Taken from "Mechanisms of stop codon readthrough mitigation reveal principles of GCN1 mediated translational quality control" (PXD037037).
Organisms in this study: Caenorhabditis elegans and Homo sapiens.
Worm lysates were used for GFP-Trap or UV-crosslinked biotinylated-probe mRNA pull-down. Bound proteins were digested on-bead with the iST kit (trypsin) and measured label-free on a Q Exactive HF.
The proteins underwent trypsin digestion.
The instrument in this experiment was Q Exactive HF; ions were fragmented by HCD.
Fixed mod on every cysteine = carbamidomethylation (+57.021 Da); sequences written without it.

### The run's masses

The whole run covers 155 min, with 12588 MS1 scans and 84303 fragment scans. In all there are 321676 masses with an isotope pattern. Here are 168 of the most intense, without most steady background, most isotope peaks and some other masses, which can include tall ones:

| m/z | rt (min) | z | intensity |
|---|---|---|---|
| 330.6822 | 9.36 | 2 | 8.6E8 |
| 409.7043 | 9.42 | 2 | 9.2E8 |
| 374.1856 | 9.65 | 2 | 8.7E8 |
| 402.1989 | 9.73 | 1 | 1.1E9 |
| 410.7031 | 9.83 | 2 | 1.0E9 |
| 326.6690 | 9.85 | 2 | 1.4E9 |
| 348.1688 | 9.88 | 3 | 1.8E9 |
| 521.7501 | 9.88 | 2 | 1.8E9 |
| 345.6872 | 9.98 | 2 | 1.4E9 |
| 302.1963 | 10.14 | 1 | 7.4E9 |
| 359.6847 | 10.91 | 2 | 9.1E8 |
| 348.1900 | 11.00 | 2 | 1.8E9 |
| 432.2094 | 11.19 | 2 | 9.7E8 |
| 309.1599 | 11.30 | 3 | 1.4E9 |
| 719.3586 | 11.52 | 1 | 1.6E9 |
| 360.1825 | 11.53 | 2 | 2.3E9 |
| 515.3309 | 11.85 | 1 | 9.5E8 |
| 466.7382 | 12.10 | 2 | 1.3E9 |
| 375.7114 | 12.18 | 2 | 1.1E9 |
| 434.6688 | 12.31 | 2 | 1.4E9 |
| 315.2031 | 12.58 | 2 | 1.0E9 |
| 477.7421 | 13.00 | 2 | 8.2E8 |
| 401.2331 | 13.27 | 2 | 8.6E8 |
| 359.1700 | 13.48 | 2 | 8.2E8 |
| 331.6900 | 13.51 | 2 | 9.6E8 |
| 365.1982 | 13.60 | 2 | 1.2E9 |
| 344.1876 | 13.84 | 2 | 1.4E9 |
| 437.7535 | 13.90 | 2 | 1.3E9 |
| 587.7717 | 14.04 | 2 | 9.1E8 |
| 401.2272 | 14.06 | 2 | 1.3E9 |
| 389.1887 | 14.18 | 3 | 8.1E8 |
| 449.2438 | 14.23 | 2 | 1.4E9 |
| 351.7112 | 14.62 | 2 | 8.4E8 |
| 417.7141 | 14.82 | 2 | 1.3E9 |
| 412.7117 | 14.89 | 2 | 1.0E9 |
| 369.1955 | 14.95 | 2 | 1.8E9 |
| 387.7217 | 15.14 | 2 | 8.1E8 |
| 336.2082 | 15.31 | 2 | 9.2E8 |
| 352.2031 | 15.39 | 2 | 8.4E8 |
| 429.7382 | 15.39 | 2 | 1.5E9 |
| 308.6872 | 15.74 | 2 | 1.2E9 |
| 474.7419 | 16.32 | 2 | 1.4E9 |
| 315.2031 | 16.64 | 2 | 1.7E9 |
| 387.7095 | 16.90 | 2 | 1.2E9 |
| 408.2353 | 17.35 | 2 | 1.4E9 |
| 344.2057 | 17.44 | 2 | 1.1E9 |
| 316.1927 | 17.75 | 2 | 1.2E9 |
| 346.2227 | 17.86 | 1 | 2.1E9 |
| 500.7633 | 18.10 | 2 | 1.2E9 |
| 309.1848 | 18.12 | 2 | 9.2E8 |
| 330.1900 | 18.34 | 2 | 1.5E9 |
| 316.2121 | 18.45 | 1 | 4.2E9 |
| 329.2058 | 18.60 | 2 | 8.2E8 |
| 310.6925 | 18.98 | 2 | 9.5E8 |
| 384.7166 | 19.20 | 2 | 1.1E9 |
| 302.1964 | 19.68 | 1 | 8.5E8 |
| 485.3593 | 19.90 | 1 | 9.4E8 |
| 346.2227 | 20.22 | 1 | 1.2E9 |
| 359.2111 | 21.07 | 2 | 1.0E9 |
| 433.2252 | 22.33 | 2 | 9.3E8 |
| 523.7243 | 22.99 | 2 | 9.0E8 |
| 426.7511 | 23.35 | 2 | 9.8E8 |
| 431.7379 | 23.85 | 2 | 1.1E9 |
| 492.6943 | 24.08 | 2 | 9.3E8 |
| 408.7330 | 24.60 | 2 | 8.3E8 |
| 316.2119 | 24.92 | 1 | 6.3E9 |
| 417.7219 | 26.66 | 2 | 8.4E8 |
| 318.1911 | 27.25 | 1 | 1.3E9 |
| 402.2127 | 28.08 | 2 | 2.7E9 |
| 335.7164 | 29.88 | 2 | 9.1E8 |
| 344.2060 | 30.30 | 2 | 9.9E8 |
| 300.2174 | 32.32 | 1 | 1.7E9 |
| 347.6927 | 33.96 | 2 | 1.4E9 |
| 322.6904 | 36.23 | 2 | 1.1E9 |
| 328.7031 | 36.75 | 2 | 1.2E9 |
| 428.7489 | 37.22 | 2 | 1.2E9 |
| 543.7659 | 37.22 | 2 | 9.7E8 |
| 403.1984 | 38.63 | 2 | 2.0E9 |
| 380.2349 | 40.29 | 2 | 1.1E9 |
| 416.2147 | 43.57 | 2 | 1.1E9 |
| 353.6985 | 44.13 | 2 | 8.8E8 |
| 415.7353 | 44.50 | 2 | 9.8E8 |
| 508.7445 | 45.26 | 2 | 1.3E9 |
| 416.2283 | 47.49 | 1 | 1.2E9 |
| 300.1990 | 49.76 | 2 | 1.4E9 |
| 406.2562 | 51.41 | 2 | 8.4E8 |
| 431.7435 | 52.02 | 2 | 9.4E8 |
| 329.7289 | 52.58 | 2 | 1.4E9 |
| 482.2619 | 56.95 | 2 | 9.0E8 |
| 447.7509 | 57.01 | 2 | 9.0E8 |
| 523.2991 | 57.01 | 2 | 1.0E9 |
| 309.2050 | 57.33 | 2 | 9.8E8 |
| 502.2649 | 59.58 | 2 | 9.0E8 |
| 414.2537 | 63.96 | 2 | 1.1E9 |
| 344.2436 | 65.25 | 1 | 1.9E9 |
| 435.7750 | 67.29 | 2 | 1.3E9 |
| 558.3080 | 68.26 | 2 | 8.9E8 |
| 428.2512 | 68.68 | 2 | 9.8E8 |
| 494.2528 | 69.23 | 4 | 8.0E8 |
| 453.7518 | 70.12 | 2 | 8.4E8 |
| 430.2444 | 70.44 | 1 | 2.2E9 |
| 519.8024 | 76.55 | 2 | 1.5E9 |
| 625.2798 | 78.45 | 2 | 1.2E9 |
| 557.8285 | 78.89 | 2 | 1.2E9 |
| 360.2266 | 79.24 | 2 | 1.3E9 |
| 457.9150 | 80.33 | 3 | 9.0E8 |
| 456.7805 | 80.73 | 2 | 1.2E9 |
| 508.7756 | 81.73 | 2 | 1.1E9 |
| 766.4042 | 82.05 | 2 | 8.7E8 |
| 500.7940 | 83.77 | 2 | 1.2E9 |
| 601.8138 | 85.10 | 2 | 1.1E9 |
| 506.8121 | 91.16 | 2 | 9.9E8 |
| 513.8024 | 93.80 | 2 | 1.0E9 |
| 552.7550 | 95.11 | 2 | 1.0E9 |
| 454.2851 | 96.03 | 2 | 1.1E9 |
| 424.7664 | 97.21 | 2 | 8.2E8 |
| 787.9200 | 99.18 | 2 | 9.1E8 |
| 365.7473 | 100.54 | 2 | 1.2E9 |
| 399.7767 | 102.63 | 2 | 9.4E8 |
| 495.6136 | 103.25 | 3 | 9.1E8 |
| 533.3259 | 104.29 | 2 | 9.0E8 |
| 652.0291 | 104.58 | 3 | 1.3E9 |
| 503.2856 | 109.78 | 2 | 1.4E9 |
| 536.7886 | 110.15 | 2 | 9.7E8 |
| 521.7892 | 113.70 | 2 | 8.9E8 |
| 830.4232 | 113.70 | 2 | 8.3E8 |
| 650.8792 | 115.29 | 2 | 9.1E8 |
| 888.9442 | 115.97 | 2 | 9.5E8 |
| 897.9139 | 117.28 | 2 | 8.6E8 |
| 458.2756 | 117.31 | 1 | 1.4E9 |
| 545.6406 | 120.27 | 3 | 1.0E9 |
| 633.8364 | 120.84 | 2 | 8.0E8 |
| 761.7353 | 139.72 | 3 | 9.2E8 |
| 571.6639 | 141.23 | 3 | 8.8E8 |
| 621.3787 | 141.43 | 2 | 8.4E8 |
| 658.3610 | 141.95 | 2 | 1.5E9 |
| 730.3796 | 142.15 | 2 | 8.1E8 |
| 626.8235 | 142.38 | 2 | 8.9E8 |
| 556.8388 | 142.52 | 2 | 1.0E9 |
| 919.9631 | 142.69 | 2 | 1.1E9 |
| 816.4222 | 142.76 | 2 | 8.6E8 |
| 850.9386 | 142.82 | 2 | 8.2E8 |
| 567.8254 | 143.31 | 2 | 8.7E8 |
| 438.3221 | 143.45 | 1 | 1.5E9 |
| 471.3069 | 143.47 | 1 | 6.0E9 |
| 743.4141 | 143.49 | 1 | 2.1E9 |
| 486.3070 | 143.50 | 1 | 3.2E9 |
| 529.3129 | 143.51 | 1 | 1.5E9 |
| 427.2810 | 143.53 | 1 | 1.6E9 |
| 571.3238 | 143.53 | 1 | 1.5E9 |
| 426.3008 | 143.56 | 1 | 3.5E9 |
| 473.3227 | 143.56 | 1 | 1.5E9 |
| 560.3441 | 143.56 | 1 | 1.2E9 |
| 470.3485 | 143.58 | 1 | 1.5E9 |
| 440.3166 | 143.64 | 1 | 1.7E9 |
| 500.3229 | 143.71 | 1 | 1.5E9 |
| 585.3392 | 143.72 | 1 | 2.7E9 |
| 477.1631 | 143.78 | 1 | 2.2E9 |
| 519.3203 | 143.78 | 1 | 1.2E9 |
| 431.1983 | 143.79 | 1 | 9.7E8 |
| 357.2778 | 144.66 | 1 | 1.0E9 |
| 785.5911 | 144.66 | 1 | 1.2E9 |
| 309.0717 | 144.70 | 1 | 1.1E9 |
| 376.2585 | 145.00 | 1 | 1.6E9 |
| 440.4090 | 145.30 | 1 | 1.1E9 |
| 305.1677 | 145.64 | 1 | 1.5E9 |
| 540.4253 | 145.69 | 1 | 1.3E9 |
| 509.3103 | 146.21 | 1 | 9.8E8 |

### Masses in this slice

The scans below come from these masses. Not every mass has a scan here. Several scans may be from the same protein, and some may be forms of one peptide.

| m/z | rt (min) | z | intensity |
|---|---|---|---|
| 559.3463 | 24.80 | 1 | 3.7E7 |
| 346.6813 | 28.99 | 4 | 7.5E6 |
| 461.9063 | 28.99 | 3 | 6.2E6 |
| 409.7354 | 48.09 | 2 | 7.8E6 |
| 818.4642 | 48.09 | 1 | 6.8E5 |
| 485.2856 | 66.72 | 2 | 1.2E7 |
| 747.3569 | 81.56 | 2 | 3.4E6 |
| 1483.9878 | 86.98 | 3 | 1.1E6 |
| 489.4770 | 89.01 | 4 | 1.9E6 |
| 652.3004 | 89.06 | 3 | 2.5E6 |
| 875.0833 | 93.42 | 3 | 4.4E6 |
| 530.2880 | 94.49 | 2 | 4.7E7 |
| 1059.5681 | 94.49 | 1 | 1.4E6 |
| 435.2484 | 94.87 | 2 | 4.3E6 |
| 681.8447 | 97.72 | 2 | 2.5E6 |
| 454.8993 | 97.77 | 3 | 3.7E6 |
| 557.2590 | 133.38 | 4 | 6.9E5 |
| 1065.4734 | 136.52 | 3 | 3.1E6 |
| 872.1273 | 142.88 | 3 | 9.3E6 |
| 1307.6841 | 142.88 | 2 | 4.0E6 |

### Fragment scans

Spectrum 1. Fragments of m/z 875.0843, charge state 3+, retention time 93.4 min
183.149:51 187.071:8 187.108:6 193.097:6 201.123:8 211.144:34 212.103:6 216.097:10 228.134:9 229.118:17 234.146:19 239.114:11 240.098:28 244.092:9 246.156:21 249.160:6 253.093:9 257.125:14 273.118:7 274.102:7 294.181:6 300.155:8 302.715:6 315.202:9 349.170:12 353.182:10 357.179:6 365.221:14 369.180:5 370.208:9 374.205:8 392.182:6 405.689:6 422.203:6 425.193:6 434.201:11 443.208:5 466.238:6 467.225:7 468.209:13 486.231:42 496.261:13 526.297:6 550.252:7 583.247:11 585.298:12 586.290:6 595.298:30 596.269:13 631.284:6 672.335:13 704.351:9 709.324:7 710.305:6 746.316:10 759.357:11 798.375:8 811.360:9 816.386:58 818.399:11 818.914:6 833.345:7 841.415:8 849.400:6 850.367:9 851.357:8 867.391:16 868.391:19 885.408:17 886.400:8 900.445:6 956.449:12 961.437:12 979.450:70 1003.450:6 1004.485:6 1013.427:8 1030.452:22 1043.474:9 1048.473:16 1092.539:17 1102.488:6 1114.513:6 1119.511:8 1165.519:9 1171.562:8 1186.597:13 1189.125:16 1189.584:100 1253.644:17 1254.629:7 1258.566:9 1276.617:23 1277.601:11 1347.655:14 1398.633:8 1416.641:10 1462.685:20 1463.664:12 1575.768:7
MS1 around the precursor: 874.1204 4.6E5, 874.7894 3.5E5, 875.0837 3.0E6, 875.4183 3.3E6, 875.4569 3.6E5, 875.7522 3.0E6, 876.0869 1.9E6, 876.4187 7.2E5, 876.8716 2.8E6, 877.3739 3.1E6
Hits:
1. QQLNENTGYIDASPIYGSSVHDSK, firm
Source protein: peroxidase (skpo-3, H2KZ53)
Identified fragments:
| m/z | ion |
|---|---|
| 183.149 | int PI-CO |
| 187.071 | int DA |
| 187.108 | int SV |
| 201.123 | int ID-CO |
| 211.144 | int PI |
| 216.097 | int NT |
| 228.134 | int LN |
| 229.118 | int ID |
| 234.146 | y2+ |
| 239.114 | b2-H2O+ |
| 240.098 | b2-NH3+ |
| 244.092 | int NE |
| 253.093 | int HD |
| 257.125 | b2+ |
| 273.118 | int NTG |
| 274.102 | int DAS |
| 300.155 | int IDA |
| 349.170 | y3+ |
| 353.182 | b3-NH3+ |
| 357.179 | int LNE |
| 370.208 | b3+ |
| 392.182 | int YID |
| 466.238 | b4-H2O+ |
| 467.225 | b4-NH3+ |
| 486.231 | y4+ |
| 585.298 | y5+ |
| 586.290 | y11-H2O++ |
| 595.298 | y11++ |
| 596.269 | b5-NH3+ |
| 672.335 | y6+ |
| 709.324 | b6-H2O+ |
| 710.305 | b6-NH3+ |
| 759.357 | y7+ |
| 798.375 | y8-H2O+ |
| 811.360 | b7-NH3+ |
| 816.386 | y8+ |
| 867.391 | b8-H2O+ |
| 868.391 | b8-NH3+ |
| 885.408 | b8+ |
| 961.437 | y9-H2O+ |
| 979.450 | y9+ |
| 1030.452 | b9-H2O+ |
| 1048.473 | b9+ |
| 1092.539 | y10+ |
| 1171.562 | y11-H2O+ |
| 1189.584 | y11+ |
| 1258.566 | b11-H2O+ |
| 1276.617 | y12+ |
| 1347.655 | y13+ |
| 1416.641 | b13-H2O+ |
| 1462.685 | y14+ |
| 1575.768 | y15+ |

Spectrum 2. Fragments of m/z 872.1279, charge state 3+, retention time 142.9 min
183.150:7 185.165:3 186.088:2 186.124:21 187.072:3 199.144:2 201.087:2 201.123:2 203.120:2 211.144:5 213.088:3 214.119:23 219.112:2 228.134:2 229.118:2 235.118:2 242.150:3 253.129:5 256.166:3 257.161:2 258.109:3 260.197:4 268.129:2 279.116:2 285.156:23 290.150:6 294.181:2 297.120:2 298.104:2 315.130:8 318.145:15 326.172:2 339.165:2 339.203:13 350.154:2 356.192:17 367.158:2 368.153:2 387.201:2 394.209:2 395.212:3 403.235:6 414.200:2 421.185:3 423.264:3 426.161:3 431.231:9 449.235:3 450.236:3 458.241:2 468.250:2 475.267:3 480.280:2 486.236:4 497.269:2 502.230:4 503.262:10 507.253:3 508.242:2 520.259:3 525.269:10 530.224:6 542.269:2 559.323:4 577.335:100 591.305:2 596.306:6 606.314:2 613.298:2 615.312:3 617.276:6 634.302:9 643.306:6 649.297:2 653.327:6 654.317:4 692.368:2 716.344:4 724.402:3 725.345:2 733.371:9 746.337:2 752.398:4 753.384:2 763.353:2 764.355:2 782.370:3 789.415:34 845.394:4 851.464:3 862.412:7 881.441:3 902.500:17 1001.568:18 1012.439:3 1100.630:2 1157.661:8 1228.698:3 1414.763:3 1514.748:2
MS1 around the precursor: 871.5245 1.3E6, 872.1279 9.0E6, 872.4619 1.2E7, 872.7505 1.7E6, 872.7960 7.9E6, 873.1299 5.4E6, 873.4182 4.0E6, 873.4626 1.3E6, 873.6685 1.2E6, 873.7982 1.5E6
Hits:
1. NVAAFMVEPIQGEAGVVLPDPGYLK, firm
Source protein: Probable ornithine aminotransferase, mitochondrial (oatr-1, Q18040)
Identified fragments:
| m/z | ion |
|---|---|
| 183.150 | int PI-CO |
| 186.088 | int QG |
| 186.124 | a2+ |
| 187.072 | int GE |
| 199.144 | int VV |
| 201.087 | int EA |
| 201.123 | int VE-CO |
| 211.144 | int PI |
| 213.088 | int PD |
| 214.119 | b2+ |
| 219.112 | int AF |
| 228.134 | int AGV |
| 229.118 | int VE |
| 242.150 | int IQ |
| 256.166 | int GVV |
| 257.161 | a3+ |
| 258.109 | int GEA |
| 260.197 | y2+ |
| 268.129 | b3-NH3+ |
| 279.116 | int FM |
| 285.156 | b3+ |
| 290.150 | int AAF |
| 297.120 | int QGE-H2O |
| 315.130 | int QGE |
| 318.145 | int PGY |
| 326.172 | int VEP |
| 339.165 | b4-NH3+ |
| 339.203 | int PIQ |
| 350.154 | int AFM |
| 356.192 | b4+ |
| 395.212 | y7++ |
| 423.264 | y3+ |
| 431.231 | int PGYL |
| 468.250 | int EPIQ |
| 475.267 | a5+ |
| 480.280 | y4+ |
| 486.236 | b5-NH3+ |
| 503.262 | b5+ |
| 525.269 | int PIQGE |
| 530.224 | int PDPGY |
| 577.335 | y5+ |
| 596.306 | int PIQGEA |
| 617.276 | b6-NH3+ |
| 634.302 | b6+ |
| 643.306 | int PDPGYL |
| 692.368 | y6+ |
| 716.344 | b7-NH3+ |
| 733.371 | b7+ |
| 789.415 | y7+ |
| 845.394 | b8-NH3+ |
| 862.412 | b8+ |
| 902.500 | y8+ |
| 1001.568 | y9+ |
| 1100.630 | y10+ |
| 1157.661 | y11+ |
| 1228.698 | y12+ |
| 1414.763 | y14+ |
| 1514.748 | b15+ |

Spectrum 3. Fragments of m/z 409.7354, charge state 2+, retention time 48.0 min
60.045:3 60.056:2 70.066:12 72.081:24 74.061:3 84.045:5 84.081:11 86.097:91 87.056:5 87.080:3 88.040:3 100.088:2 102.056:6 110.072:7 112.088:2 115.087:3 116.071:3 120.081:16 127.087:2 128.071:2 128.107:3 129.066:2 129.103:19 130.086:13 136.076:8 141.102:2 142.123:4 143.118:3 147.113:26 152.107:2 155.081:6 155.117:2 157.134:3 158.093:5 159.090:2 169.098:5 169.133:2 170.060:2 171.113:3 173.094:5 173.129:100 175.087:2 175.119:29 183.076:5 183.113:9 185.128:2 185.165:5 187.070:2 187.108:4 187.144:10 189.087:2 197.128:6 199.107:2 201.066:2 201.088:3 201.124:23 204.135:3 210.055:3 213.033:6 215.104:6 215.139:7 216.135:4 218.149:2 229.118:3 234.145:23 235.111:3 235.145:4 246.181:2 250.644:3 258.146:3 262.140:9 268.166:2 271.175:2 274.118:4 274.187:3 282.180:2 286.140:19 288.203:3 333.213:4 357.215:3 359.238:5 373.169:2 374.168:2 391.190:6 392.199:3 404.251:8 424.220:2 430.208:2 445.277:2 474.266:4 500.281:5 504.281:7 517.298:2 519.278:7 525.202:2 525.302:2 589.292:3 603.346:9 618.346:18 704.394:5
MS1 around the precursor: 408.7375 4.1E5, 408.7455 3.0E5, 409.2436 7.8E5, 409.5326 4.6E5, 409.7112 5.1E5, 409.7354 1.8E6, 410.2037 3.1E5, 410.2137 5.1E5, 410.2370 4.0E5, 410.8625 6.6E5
Hits:
1. SIVDAVSK, good
Source protein: Major facilitator superfamily (MFS) profile domain-containing protein (mct-3, Q93896)
Identified fragments:
| m/z | ion |
|---|---|
| 60.045 | a1+ |
| 72.081 | V immonium |
| 84.081 | K-NH3 immonium |
| 86.097 | L/I immonium |
| 88.040 | D immonium |
| 129.103 | y1-H2O+ |
| 130.086 | y1-NH3+ |
| 143.118 | int AV-CO |
| 147.113 | y1+ |
| 169.098 | int VS-H2O |
| 171.113 | int AV |
| 173.129 | a2+ |
| 183.113 | b2-H2O+ |
| 187.070 | int DA |
| 187.108 | int VS |
| 201.124 | b2+ |
| 215.104 | int VD |
| 216.135 | y2-H2O+ |
| 234.145 | y2+ |
| 258.146 | int AVS |
| 282.180 | b3-H2O+ |
| 286.140 | int VDA |
| 333.213 | y3+ |
| 357.215 | y7-H2O++ |
| 373.169 | int DAVS |
| 404.251 | y4+ |
| 519.278 | y5+ |
| 618.346 | y6+ |

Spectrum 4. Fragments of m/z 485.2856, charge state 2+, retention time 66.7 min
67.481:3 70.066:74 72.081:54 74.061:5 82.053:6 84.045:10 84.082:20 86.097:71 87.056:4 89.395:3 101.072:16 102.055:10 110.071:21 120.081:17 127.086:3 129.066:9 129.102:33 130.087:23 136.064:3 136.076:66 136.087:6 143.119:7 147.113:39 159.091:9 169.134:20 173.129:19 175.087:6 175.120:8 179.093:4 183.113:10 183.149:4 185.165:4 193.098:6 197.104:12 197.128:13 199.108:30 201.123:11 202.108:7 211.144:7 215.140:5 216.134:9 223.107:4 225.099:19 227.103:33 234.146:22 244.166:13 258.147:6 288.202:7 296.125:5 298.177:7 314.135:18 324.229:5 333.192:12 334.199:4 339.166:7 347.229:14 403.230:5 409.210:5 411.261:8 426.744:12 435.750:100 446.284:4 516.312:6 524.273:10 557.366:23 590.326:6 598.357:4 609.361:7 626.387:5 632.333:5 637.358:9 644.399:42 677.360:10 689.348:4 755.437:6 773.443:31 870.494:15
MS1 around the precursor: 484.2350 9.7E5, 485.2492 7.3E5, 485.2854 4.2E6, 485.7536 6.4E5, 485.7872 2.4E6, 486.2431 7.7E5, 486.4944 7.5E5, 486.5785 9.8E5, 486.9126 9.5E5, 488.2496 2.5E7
Hits:
1. VPESPLLSK, firm
Source protein: Major facilitator superfamily (MFS) profile domain-containing protein (mct-3, Q93896)
Identified fragments:
| m/z | ion |
|---|---|
| 70.066 | P immonium |
| 72.081 | V immonium |
| 84.045 | E-H2O immonium |
| 84.082 | K-NH3 immonium |
| 86.097 | L/I immonium |
| 102.055 | E immonium |
| 129.102 | y1-H2O+ |
| 130.087 | y1-NH3+ |
| 147.113 | y1+ |
| 169.134 | a2+ |
| 173.129 | int LS-CO |
| 183.113 | int LS-H2O |
| 183.149 | int PL-CO |
| 197.128 | b2+ |
| 199.108 | int PE-CO |
| 201.123 | int LS |
| 211.144 | int PL |
| 216.134 | y2-H2O+ |
| 227.103 | int PE |
| 234.146 | y2+ |
| 296.125 | int PES-H2O |
| 298.177 | a3+ |
| 314.135 | int PES |
| 324.229 | int PLL |
| 347.229 | y3+ |
| 411.261 | int SPLL |
| 426.744 | y8-H2O++ |
| 435.750 | y8++ |
| 524.273 | int PESPL |
| 557.366 | y5+ |
| 626.387 | y6-H2O+ |
| 637.358 | int PESPLL |
| 644.399 | y6+ |
| 755.437 | y7-H2O+ |
| 773.443 | y7+ |
| 870.494 | y8+ |

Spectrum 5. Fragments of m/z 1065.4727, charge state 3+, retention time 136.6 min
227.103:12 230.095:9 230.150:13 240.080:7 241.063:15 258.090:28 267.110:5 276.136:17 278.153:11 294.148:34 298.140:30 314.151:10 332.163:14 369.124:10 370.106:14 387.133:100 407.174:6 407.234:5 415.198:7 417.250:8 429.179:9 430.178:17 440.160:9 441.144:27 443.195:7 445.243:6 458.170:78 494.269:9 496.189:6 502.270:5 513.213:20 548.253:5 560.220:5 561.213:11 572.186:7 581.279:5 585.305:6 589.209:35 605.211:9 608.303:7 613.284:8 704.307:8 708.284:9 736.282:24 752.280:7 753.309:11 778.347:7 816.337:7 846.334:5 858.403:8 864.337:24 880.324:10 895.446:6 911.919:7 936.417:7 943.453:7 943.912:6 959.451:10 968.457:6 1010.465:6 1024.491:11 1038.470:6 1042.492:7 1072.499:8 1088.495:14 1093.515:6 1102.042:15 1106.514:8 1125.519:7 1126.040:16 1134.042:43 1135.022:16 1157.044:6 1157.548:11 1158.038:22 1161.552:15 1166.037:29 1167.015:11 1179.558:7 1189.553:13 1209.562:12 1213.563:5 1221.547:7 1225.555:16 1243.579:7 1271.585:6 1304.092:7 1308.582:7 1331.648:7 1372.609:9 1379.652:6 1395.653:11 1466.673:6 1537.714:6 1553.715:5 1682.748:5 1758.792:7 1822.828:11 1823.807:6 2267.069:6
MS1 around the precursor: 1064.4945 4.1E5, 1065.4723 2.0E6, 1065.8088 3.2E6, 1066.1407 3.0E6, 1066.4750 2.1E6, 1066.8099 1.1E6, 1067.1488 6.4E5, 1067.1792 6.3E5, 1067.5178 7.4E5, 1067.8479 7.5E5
Hits:
1. CPEAMFQPSFLGM[Oxidation]ESAGIHETSYNSIM[Oxidation]K, firm
Source protein: Actin-1 (act-1, P0DM41)
Identified fragments:
| m/z | ion |
|---|---|
| 227.103 | int PE |
| 230.095 | a2+ |
| 230.150 | y2-CH4SO+ |
| 240.080 | b2-H2O+ |
| 258.090 | b2+ |
| 267.110 | int HE |
| 276.136 | y2-H2O+ |
| 294.148 | y2+ |
| 298.140 | int PEA |
| 314.151 | int PSF-H2O |
| 332.163 | int PSF |
| 369.124 | b3-H2O+ |
| 387.133 | b3+ |
| 407.174 | int MFQ |
| 407.234 | y3+ |
| 429.179 | int PEAM |
| 430.178 | a4+ |
| 440.160 | b4-H2O+ |
| 445.243 | int PSFL |
| 458.170 | b4+ |
| 494.269 | y4+ |
| 561.213 | a5+ |
| 581.279 | y10-CH4SO++ |
| 589.209 | b5+ |
| 608.303 | y5+ |
| 613.284 | y10++ |
| 704.307 | int PEAMFQ |
| 708.284 | a6+ |
| 736.282 | b6+ |
| 846.334 | b7-H2O+ |
| 858.403 | y7+ |
| 864.337 | b7+ |
| 895.446 | y8-CH4SO+ |
| 911.919 | y17-CH4SO++ |
| 943.912 | y17++ |
| 959.451 | y8+ |
| 1024.491 | y9-CH4SO+ |
| 1088.495 | y9+ |
| 1134.042 | y21-CH4SO++ |
| 1157.044 | y21-H2O++ |
| 1157.548 | y21-H2O++ M+1 |
| 1161.552 | y10-CH4SO+ |
| 1166.037 | y21++ |
| 1221.547 | y22-NH3++ |
| 1225.555 | y10+ |
| 1308.582 | b11+ |
| 1395.653 | y12+ |
| 1466.673 | y13+ |
| 1553.715 | y14+ |
| 1682.748 | y15+ |
| 1822.828 | y17-CH4SO+ |
| 2267.069 | y21-CH4SO+ |

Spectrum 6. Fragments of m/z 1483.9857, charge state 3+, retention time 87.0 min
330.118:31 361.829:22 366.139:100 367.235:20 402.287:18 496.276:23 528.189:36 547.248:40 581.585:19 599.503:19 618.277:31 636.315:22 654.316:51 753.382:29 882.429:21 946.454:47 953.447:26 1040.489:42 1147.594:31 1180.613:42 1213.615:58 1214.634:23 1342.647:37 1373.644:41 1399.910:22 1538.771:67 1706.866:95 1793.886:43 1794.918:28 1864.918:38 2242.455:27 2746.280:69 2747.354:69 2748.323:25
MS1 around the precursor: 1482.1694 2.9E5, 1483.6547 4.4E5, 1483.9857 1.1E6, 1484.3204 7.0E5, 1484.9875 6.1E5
Hits: not identified

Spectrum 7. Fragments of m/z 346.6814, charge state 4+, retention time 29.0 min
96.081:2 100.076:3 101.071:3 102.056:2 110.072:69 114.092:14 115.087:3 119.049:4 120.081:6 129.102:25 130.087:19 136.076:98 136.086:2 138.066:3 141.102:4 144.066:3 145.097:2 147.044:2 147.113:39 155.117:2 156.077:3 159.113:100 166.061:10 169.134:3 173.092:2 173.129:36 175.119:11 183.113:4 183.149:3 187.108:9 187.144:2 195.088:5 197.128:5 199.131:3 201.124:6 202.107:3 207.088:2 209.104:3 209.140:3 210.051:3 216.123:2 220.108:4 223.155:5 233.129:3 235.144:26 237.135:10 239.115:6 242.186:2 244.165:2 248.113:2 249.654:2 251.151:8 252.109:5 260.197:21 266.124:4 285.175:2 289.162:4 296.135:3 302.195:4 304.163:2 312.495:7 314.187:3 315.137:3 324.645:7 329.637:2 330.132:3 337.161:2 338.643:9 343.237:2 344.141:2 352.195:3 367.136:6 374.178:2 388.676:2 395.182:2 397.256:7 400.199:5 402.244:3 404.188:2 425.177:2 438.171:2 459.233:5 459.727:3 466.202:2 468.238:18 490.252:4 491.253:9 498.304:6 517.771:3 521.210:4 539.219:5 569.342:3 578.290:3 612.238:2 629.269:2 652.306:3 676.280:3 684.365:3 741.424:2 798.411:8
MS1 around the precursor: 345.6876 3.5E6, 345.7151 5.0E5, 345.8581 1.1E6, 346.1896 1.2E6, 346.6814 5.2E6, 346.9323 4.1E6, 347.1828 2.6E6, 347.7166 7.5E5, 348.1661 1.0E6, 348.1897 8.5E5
Hits:
1. SVYVHNDATHLK, firm
Source protein: DUF3456 domain-containing protein (CELE_F01F1.15, Q95QN1)
Identified fragments:
| m/z | ion |
|---|---|
| 110.072 | H immonium |
| 129.102 | y1-H2O+ |
| 130.087 | y1-NH3+ |
| 136.076 | Y immonium |
| 145.097 | int AT-CO |
| 147.113 | y1+ |
| 159.113 | a2+ |
| 173.092 | int AT |
| 187.108 | b2+ |
| 199.131 | y3++ |
| 209.140 | int VH-CO |
| 223.155 | int HL-CO |
| 237.135 | int VH |
| 239.115 | int TH |
| 242.186 | y2-H2O+ |
| 249.654 | y4++ |
| 251.151 | int HL |
| 252.109 | int HN |
| 260.197 | y2+ |
| 285.175 | y5++ |
| 312.495 | y8+++ |
| 352.195 | int THL |
| 367.136 | int HND |
| 397.256 | y3+ |
| 400.199 | int YVH |
| 425.177 | int DATH |
| 438.171 | int HNDA |
| 459.233 | y8-H2O++ |
| 459.727 | y8-NH3++ |
| 466.202 | int VHND |
| 468.238 | y8++ |
| 498.304 | y4+ |
| 517.771 | y9++ |
| 569.342 | y5+ |
| 684.365 | y6+ |
| 798.411 | y7+ |

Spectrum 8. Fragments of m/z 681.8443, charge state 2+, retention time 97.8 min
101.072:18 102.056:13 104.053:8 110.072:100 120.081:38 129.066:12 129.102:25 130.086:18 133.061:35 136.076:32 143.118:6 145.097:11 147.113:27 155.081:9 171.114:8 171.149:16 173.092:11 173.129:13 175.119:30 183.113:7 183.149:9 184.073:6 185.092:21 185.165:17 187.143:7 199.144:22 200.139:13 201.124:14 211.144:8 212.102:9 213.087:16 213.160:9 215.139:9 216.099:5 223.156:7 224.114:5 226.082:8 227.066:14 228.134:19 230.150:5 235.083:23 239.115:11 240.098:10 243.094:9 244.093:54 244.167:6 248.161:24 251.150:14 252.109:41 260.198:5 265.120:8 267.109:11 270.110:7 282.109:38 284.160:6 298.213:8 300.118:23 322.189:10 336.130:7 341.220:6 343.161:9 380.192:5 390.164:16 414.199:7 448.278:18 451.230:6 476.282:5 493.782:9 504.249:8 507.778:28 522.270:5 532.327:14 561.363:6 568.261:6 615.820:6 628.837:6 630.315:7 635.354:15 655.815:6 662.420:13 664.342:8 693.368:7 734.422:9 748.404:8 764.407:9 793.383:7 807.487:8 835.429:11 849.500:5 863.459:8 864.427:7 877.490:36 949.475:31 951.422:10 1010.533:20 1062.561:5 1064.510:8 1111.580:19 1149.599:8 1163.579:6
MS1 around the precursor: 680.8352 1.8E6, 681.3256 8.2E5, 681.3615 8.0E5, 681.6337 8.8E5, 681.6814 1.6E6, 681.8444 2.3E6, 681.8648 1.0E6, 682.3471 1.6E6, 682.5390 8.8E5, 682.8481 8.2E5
Hits:
1. NHTFEVPYLSR, firm
Source protein: Galectin (C53D6.7, Q18813)
Identified fragments:
| m/z | ion |
|---|---|
| 102.056 | E immonium |
| 110.072 | H immonium |
| 120.081 | F immonium |
| 136.076 | Y immonium |
| 175.119 | y1+ |
| 224.114 | a2+ |
| 235.083 | b2-NH3+ |
| 252.109 | b2+ |
| 336.130 | b3-NH3+ |
| 615.820 | y10-H2O++ |
| 635.354 | y5+ |
| 734.422 | y6+ |
| 863.459 | y7+ |
| 1010.533 | y8+ |
| 1111.580 | y9+ |

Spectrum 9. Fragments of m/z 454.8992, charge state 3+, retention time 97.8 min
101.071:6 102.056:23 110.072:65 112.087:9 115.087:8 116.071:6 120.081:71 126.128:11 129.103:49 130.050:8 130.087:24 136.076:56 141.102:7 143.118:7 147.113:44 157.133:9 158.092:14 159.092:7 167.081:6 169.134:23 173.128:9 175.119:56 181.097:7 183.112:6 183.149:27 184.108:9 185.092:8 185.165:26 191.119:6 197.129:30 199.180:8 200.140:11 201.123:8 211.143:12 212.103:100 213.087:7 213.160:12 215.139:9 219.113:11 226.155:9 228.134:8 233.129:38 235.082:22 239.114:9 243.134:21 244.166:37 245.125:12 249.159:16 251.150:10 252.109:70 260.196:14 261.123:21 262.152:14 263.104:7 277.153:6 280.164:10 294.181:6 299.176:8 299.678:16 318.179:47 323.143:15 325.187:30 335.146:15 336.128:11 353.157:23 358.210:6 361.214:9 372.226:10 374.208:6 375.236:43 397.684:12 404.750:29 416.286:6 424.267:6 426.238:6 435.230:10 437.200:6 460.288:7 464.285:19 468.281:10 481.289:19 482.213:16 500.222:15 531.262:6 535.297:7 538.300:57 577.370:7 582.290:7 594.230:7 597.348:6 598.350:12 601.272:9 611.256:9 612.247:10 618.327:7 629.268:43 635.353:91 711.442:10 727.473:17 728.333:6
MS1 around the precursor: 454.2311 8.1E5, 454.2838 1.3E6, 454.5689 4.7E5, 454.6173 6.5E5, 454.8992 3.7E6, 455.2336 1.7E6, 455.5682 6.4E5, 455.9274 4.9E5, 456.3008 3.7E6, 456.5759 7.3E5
The same neutral mass as scan 8, at another charge and at about the same time. Recurring here: scan 8's b2+, y1+ and y5+.
Hits:
1. NHTFEVPYLSR, firm
Source protein: Galectin (C53D6.7, Q18813)
Identified fragments:
| m/z | ion |
|---|---|
| 102.056 | E immonium |
| 110.072 | H immonium |
| 112.087 | R-NH3 immonium |
| 120.081 | F immonium |
| 136.076 | Y immonium |
| 158.092 | y1-NH3+ |
| 169.134 | int VP-CO |
| 173.128 | int LS-CO |
| 175.119 | y1+ |
| 183.112 | int LS-H2O |
| 197.129 | int VP |
| 201.123 | int LS |
| 233.129 | int PY-CO |
| 235.082 | b2-NH3+ |
| 239.114 | int HT |
| 245.125 | y2-NH3+ |
| 249.159 | int YL-CO |
| 252.109 | b2+ |
| 261.123 | int PY |
| 262.152 | y2+ |
| 277.153 | int YL |
| 318.179 | y5++ |
| 335.146 | b3-H2O+ |
| 336.128 | b3-NH3+ |
| 353.157 | b3+ |
| 358.210 | y3-NH3+ |
| 374.208 | int PYL |
| 375.236 | y3+ |
| 482.213 | b4-H2O+ |
| 500.222 | b4+ |
| 538.300 | y4+ |
| 601.272 | a5+ |
| 611.256 | b5-H2O+ |
| 612.247 | b5-NH3+ |
| 618.327 | y5-NH3+ |
| 629.268 | b5+ |
| 635.353 | y5+ |
| 728.333 | b6+ |

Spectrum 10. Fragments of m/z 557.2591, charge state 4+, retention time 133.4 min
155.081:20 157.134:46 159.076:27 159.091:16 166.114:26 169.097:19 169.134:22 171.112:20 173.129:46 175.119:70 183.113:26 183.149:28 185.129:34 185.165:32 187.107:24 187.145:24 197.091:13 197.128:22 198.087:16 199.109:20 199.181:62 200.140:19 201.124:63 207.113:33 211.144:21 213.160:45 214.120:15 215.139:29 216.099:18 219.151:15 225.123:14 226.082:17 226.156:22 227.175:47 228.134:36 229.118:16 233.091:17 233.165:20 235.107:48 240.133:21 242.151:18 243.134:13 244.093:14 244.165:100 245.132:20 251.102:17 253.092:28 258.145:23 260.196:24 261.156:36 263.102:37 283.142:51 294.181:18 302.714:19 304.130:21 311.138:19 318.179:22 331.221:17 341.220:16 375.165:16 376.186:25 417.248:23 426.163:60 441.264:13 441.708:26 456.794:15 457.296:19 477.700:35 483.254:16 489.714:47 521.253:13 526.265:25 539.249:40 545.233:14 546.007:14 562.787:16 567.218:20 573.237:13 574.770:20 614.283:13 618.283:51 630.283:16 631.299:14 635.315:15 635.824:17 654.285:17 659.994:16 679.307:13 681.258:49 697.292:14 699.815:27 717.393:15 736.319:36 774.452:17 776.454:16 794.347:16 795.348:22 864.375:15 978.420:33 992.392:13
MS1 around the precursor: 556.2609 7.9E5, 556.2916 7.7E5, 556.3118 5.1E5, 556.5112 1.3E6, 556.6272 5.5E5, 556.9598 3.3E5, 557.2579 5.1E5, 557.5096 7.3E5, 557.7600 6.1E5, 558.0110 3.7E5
Hits: no confident match

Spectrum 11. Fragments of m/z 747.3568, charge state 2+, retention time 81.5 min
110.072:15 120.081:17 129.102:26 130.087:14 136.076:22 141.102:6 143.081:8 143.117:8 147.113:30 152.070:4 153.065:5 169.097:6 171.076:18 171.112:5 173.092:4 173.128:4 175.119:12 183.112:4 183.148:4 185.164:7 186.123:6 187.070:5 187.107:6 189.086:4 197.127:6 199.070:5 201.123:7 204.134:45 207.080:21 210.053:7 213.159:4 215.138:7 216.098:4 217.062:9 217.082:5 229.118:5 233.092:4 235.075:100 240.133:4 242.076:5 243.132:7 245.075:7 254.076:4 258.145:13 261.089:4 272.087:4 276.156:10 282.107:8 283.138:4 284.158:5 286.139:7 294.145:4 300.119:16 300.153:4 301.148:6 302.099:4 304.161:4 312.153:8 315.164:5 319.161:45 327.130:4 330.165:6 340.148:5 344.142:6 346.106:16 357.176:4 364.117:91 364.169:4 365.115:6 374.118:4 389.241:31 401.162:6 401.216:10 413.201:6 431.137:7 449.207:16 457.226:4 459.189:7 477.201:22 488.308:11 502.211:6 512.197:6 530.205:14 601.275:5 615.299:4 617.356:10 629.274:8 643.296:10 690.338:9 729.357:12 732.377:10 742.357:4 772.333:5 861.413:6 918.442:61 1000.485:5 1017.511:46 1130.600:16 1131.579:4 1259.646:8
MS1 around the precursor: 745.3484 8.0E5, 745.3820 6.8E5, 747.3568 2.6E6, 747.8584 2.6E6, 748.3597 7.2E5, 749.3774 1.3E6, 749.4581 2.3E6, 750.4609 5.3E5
Hits:
1. M[Oxidation]SEIVGEDEVLEK, firm
Source protein: Poly(ADP-ribose) glycohydrolase 2 (parg-2, Q9N5L4)
Identified fragments:
| m/z | ion |
|---|---|
| 129.102 | y1-H2O+ |
| 130.087 | y1-NH3+ |
| 147.113 | y1+ |
| 171.076 | b2-CH4SO+ |
| 185.164 | int IV-CO |
| 187.070 | int GE |
| 189.086 | int SE-CO |
| 199.070 | int SE-H2O |
| 201.123 | int EV-CO |
| 207.080 | a2+ |
| 213.159 | int IV |
| 215.138 | int EI-CO |
| 217.062 | b2-H2O+ |
| 217.082 | int SE |
| 229.118 | int EV |
| 235.075 | b2+ |
| 243.132 | int EI |
| 245.075 | int ED |
| 258.145 | y2-H2O+ |
| 276.156 | y2+ |
| 286.139 | int VGE |
| 300.119 | b3-CH4SO+ |
| 302.099 | int GED |
| 312.153 | int SEI-H2O |
| 330.165 | int SEI |
| 346.106 | b3-H2O+ |
| 364.117 | b3+ |
| 374.118 | int EDE |
| 389.241 | y3+ |
| 413.201 | b4-CH4SO+ |
| 449.207 | a4+ |
| 457.226 | int DEVL |
| 459.189 | b4-H2O+ |
| 477.201 | b4+ |
| 488.308 | y4+ |
| 617.356 | y5+ |
| 732.377 | y6+ |
| 861.413 | y7+ |
| 918.442 | y8+ |
| 1000.485 | y9-NH3+ |
| 1017.511 | y9+ |
| 1130.600 | y10+ |
| 1259.646 | y11+ |

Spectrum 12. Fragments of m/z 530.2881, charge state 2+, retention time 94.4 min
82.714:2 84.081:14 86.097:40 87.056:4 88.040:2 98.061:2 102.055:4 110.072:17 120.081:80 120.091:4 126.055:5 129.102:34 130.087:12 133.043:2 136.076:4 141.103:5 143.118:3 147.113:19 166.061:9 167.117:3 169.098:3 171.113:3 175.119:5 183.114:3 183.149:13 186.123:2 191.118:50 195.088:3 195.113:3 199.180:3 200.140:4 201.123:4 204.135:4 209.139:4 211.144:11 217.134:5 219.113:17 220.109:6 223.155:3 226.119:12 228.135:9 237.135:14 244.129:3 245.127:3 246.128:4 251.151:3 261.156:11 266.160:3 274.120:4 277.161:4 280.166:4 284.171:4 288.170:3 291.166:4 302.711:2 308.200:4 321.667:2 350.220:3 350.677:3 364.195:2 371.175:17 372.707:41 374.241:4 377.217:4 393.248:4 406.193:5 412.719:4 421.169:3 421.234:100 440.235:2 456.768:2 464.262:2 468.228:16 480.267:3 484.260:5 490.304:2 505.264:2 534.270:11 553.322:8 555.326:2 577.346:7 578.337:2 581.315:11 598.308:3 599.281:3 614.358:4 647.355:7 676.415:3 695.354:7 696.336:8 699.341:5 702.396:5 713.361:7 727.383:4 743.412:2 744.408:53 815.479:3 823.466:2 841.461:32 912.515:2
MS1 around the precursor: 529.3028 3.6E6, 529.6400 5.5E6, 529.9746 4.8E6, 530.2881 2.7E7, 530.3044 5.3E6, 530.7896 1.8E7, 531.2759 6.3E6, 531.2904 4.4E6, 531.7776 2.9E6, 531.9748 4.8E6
Hits:
1. FAPPLCINK, firm
Source protein: Probable ornithine aminotransferase, mitochondrial (oatr-1, Q18040)
Identified fragments:
| m/z | ion |
|---|---|
| 84.081 | K-NH3 immonium |
| 86.097 | L/I immonium |
| 87.056 | N immonium |
| 120.081 | F immonium |
| 129.102 | y1-H2O+ |
| 130.087 | y1-NH3+ |
| 133.043 | C(cam) immonium |
| 141.103 | int AP-CO |
| 147.113 | y1+ |
| 167.117 | int PP-CO |
| 169.098 | int AP |
| 183.149 | int PL-CO |
| 191.118 | a2+ |
| 195.113 | int PP |
| 200.140 | int IN-CO |
| 211.144 | int PL |
| 219.113 | b2+ |
| 228.135 | int IN |
| 244.129 | y2-NH3+ |
| 246.128 | int LC-CO |
| 261.156 | y2+ |
| 274.120 | int LC |
| 288.170 | a3+ |
| 308.200 | int PPL |
| 364.195 | y6-NH3++ |
| 371.175 | int PLC |
| 372.707 | y6++ |
| 374.241 | y3+ |
| 412.719 | y7-NH3++ |
| 421.234 | y7++ |
| 468.228 | int PPLC |
| 484.260 | int PLCI |
| 534.270 | y4+ |
| 581.315 | int PPLCI |
| 647.355 | y5+ |
| 695.354 | int PPLCIN |
| 727.383 | y6-NH3+ |
| 744.408 | y6+ |
| 841.461 | y7+ |

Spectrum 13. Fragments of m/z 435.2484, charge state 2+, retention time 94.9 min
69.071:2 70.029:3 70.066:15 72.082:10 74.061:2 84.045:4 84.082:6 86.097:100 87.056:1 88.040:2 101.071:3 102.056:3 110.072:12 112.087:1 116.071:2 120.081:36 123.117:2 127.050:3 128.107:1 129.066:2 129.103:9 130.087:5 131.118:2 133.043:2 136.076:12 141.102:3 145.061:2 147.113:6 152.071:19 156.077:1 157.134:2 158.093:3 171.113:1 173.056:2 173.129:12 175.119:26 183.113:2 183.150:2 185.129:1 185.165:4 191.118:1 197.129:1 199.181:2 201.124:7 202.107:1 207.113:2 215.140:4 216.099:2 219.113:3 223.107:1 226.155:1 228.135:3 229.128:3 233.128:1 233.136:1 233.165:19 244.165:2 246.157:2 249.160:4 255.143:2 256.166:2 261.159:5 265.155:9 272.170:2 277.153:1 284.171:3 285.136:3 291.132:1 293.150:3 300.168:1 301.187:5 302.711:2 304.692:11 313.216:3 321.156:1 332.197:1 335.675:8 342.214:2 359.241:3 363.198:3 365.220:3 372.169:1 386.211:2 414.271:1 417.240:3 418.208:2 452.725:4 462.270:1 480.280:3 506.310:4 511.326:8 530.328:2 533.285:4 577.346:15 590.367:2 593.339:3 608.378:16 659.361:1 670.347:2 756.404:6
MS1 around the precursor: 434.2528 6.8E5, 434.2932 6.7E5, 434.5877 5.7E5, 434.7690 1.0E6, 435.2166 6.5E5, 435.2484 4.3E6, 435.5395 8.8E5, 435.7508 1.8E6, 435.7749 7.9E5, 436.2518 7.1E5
Hits:
1. IFSYIAR, speculative
2. YIFSLAR, speculative
Source protein: Dystrophin-like protein 1 (dyc-1, Q8STF6) (or a close relative), if the peptide is right
Identified fragments for the leading candidate:
| m/z | ion |
|---|---|
| 86.097 | L/I immonium |
| 112.087 | R-NH3 immonium |
| 120.081 | F immonium |
| 136.076 | Y immonium |
| 158.093 | y1-NH3+ |
| 175.119 | y1+ |
| 229.128 | y2-NH3+ |
| 233.165 | a2+ |
| 246.157 | y2+ |
| 261.159 | b2+ |
| 342.214 | y3-NH3+ |
| 359.241 | y3+ |
| 756.404 | y6+ |

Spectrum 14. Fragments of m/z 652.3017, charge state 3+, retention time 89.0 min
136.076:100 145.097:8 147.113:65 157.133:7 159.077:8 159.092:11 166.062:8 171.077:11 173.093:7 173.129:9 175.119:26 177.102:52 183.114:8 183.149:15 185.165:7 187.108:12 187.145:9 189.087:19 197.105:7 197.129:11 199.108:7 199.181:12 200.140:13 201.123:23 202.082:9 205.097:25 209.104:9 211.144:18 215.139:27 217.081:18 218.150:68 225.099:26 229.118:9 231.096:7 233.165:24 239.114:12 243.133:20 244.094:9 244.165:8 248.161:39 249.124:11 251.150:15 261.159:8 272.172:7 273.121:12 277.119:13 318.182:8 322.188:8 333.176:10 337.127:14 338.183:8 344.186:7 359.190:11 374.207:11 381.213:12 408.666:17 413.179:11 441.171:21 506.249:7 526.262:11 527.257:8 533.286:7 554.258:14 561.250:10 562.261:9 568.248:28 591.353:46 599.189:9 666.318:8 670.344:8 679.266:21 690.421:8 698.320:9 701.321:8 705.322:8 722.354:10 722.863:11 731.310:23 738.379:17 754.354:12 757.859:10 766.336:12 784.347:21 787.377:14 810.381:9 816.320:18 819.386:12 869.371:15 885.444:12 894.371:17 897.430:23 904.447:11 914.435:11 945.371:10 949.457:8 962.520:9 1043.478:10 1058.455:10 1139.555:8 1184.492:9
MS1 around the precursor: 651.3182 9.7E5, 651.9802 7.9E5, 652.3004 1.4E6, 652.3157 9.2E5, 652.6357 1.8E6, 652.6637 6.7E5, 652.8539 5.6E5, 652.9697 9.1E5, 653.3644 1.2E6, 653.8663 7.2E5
Hits:
1. SESHLTEIIEHACDDAK, firm
Source protein: DUF3456 domain-containing protein (CELE_F01F1.15, Q95QN1)
Identified fragments:
| m/z | ion |
|---|---|
| 147.113 | y1+ |
| 189.087 | a2+ |
| 200.140 | y2-H2O+ |
| 201.123 | y2-NH3+ |
| 217.081 | b2+ |
| 218.150 | y2+ |
| 333.176 | y3+ |
| 338.183 | int SHL |
| 408.666 | y7++ |
| 413.179 | a4+ |
| 441.171 | b4+ |
| 526.262 | a5+ |
| 554.258 | b5+ |
| 679.266 | y6+ |
| 701.321 | y12++ |
| 754.354 | b13++ |
| 757.859 | y13++ |
| 766.336 | b7-H2O+ |
| 784.347 | b7+ |
| 816.320 | y7+ |
| 869.371 | b15++ |
| 897.430 | b8+ |
| 945.371 | y8+ |
| 1058.455 | y9+ |
| 1139.555 | b10+ |

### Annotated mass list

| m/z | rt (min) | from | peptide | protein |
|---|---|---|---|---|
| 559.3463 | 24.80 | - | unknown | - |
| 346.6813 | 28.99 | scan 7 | SVYVHNDATHLK | DUF3456 domain-containing protein (Q95QN1) |
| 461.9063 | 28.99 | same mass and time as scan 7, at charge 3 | SVYVHNDATHLK | DUF3456 domain-containing protein (Q95QN1) |
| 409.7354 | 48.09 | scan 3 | SIVDAVSK | mct-3 |
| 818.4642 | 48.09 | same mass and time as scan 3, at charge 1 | SIVDAVSK | mct-3 |
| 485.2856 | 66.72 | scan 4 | VPESPLLSK | mct-3 |
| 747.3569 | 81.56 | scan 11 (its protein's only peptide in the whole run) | M[Oxidation]SEIVGEDEVLEK | parg-2 (rests on one peptide) |
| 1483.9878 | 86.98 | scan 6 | unknown | - |
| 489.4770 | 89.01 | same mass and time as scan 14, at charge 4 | SESHLTEIIEHACDDAK | DUF3456 domain-containing protein (Q95QN1) |
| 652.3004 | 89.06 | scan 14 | SESHLTEIIEHACDDAK | DUF3456 domain-containing protein (Q95QN1) |
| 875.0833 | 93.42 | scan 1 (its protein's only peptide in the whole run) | QQLNENTGYIDASPIYGSSVHDSK | skpo-3 (rests on one peptide) |
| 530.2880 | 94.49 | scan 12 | FAPPLCINK | oatr-1 |
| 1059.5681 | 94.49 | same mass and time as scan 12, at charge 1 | FAPPLCINK | oatr-1 |
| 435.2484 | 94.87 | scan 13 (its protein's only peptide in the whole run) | IFSYIAR (only a guess) | dyc-1 (or a close relative), if the peptide is right (rests on one peptide) |
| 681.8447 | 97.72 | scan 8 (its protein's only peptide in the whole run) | NHTFEVPYLSR | C53D6.7 (rests on one peptide) |
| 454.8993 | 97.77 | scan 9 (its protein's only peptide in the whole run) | NHTFEVPYLSR | C53D6.7 (rests on one peptide) |
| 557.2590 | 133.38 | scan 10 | unknown | - |
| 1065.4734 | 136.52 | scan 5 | CPEAMFQPSFLGM[Oxidation]ESAGIHETSYNSIM[Oxidation]K | act-1 |
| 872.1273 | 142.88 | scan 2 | NVAAFMVEPIQGEAGVVLPDPGYLK | oatr-1 |
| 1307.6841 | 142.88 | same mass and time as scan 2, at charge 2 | NVAAFMVEPIQGEAGVVLPDPGYLK | oatr-1 |

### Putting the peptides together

- Scans 2 and 12: 2 peptides of Probable ornithine aminotransferase, mitochondrial (oatr-1, Q18040). These scans cover residues 204-228 and 393-401 of its 422 residues.
- Scans 3 and 4: 2 peptides of Major facilitator superfamily (MFS) profile domain-containing protein (mct-3, Q93896). These scans cover residues 245-253 and 281-288 of its 596 residues.
- Scans 7 and 14: 2 peptides of DUF3456 domain-containing protein (CELE_F01F1.15, Q95QN1). These scans cover residues 73-89 and 102-113 of its 193 residues.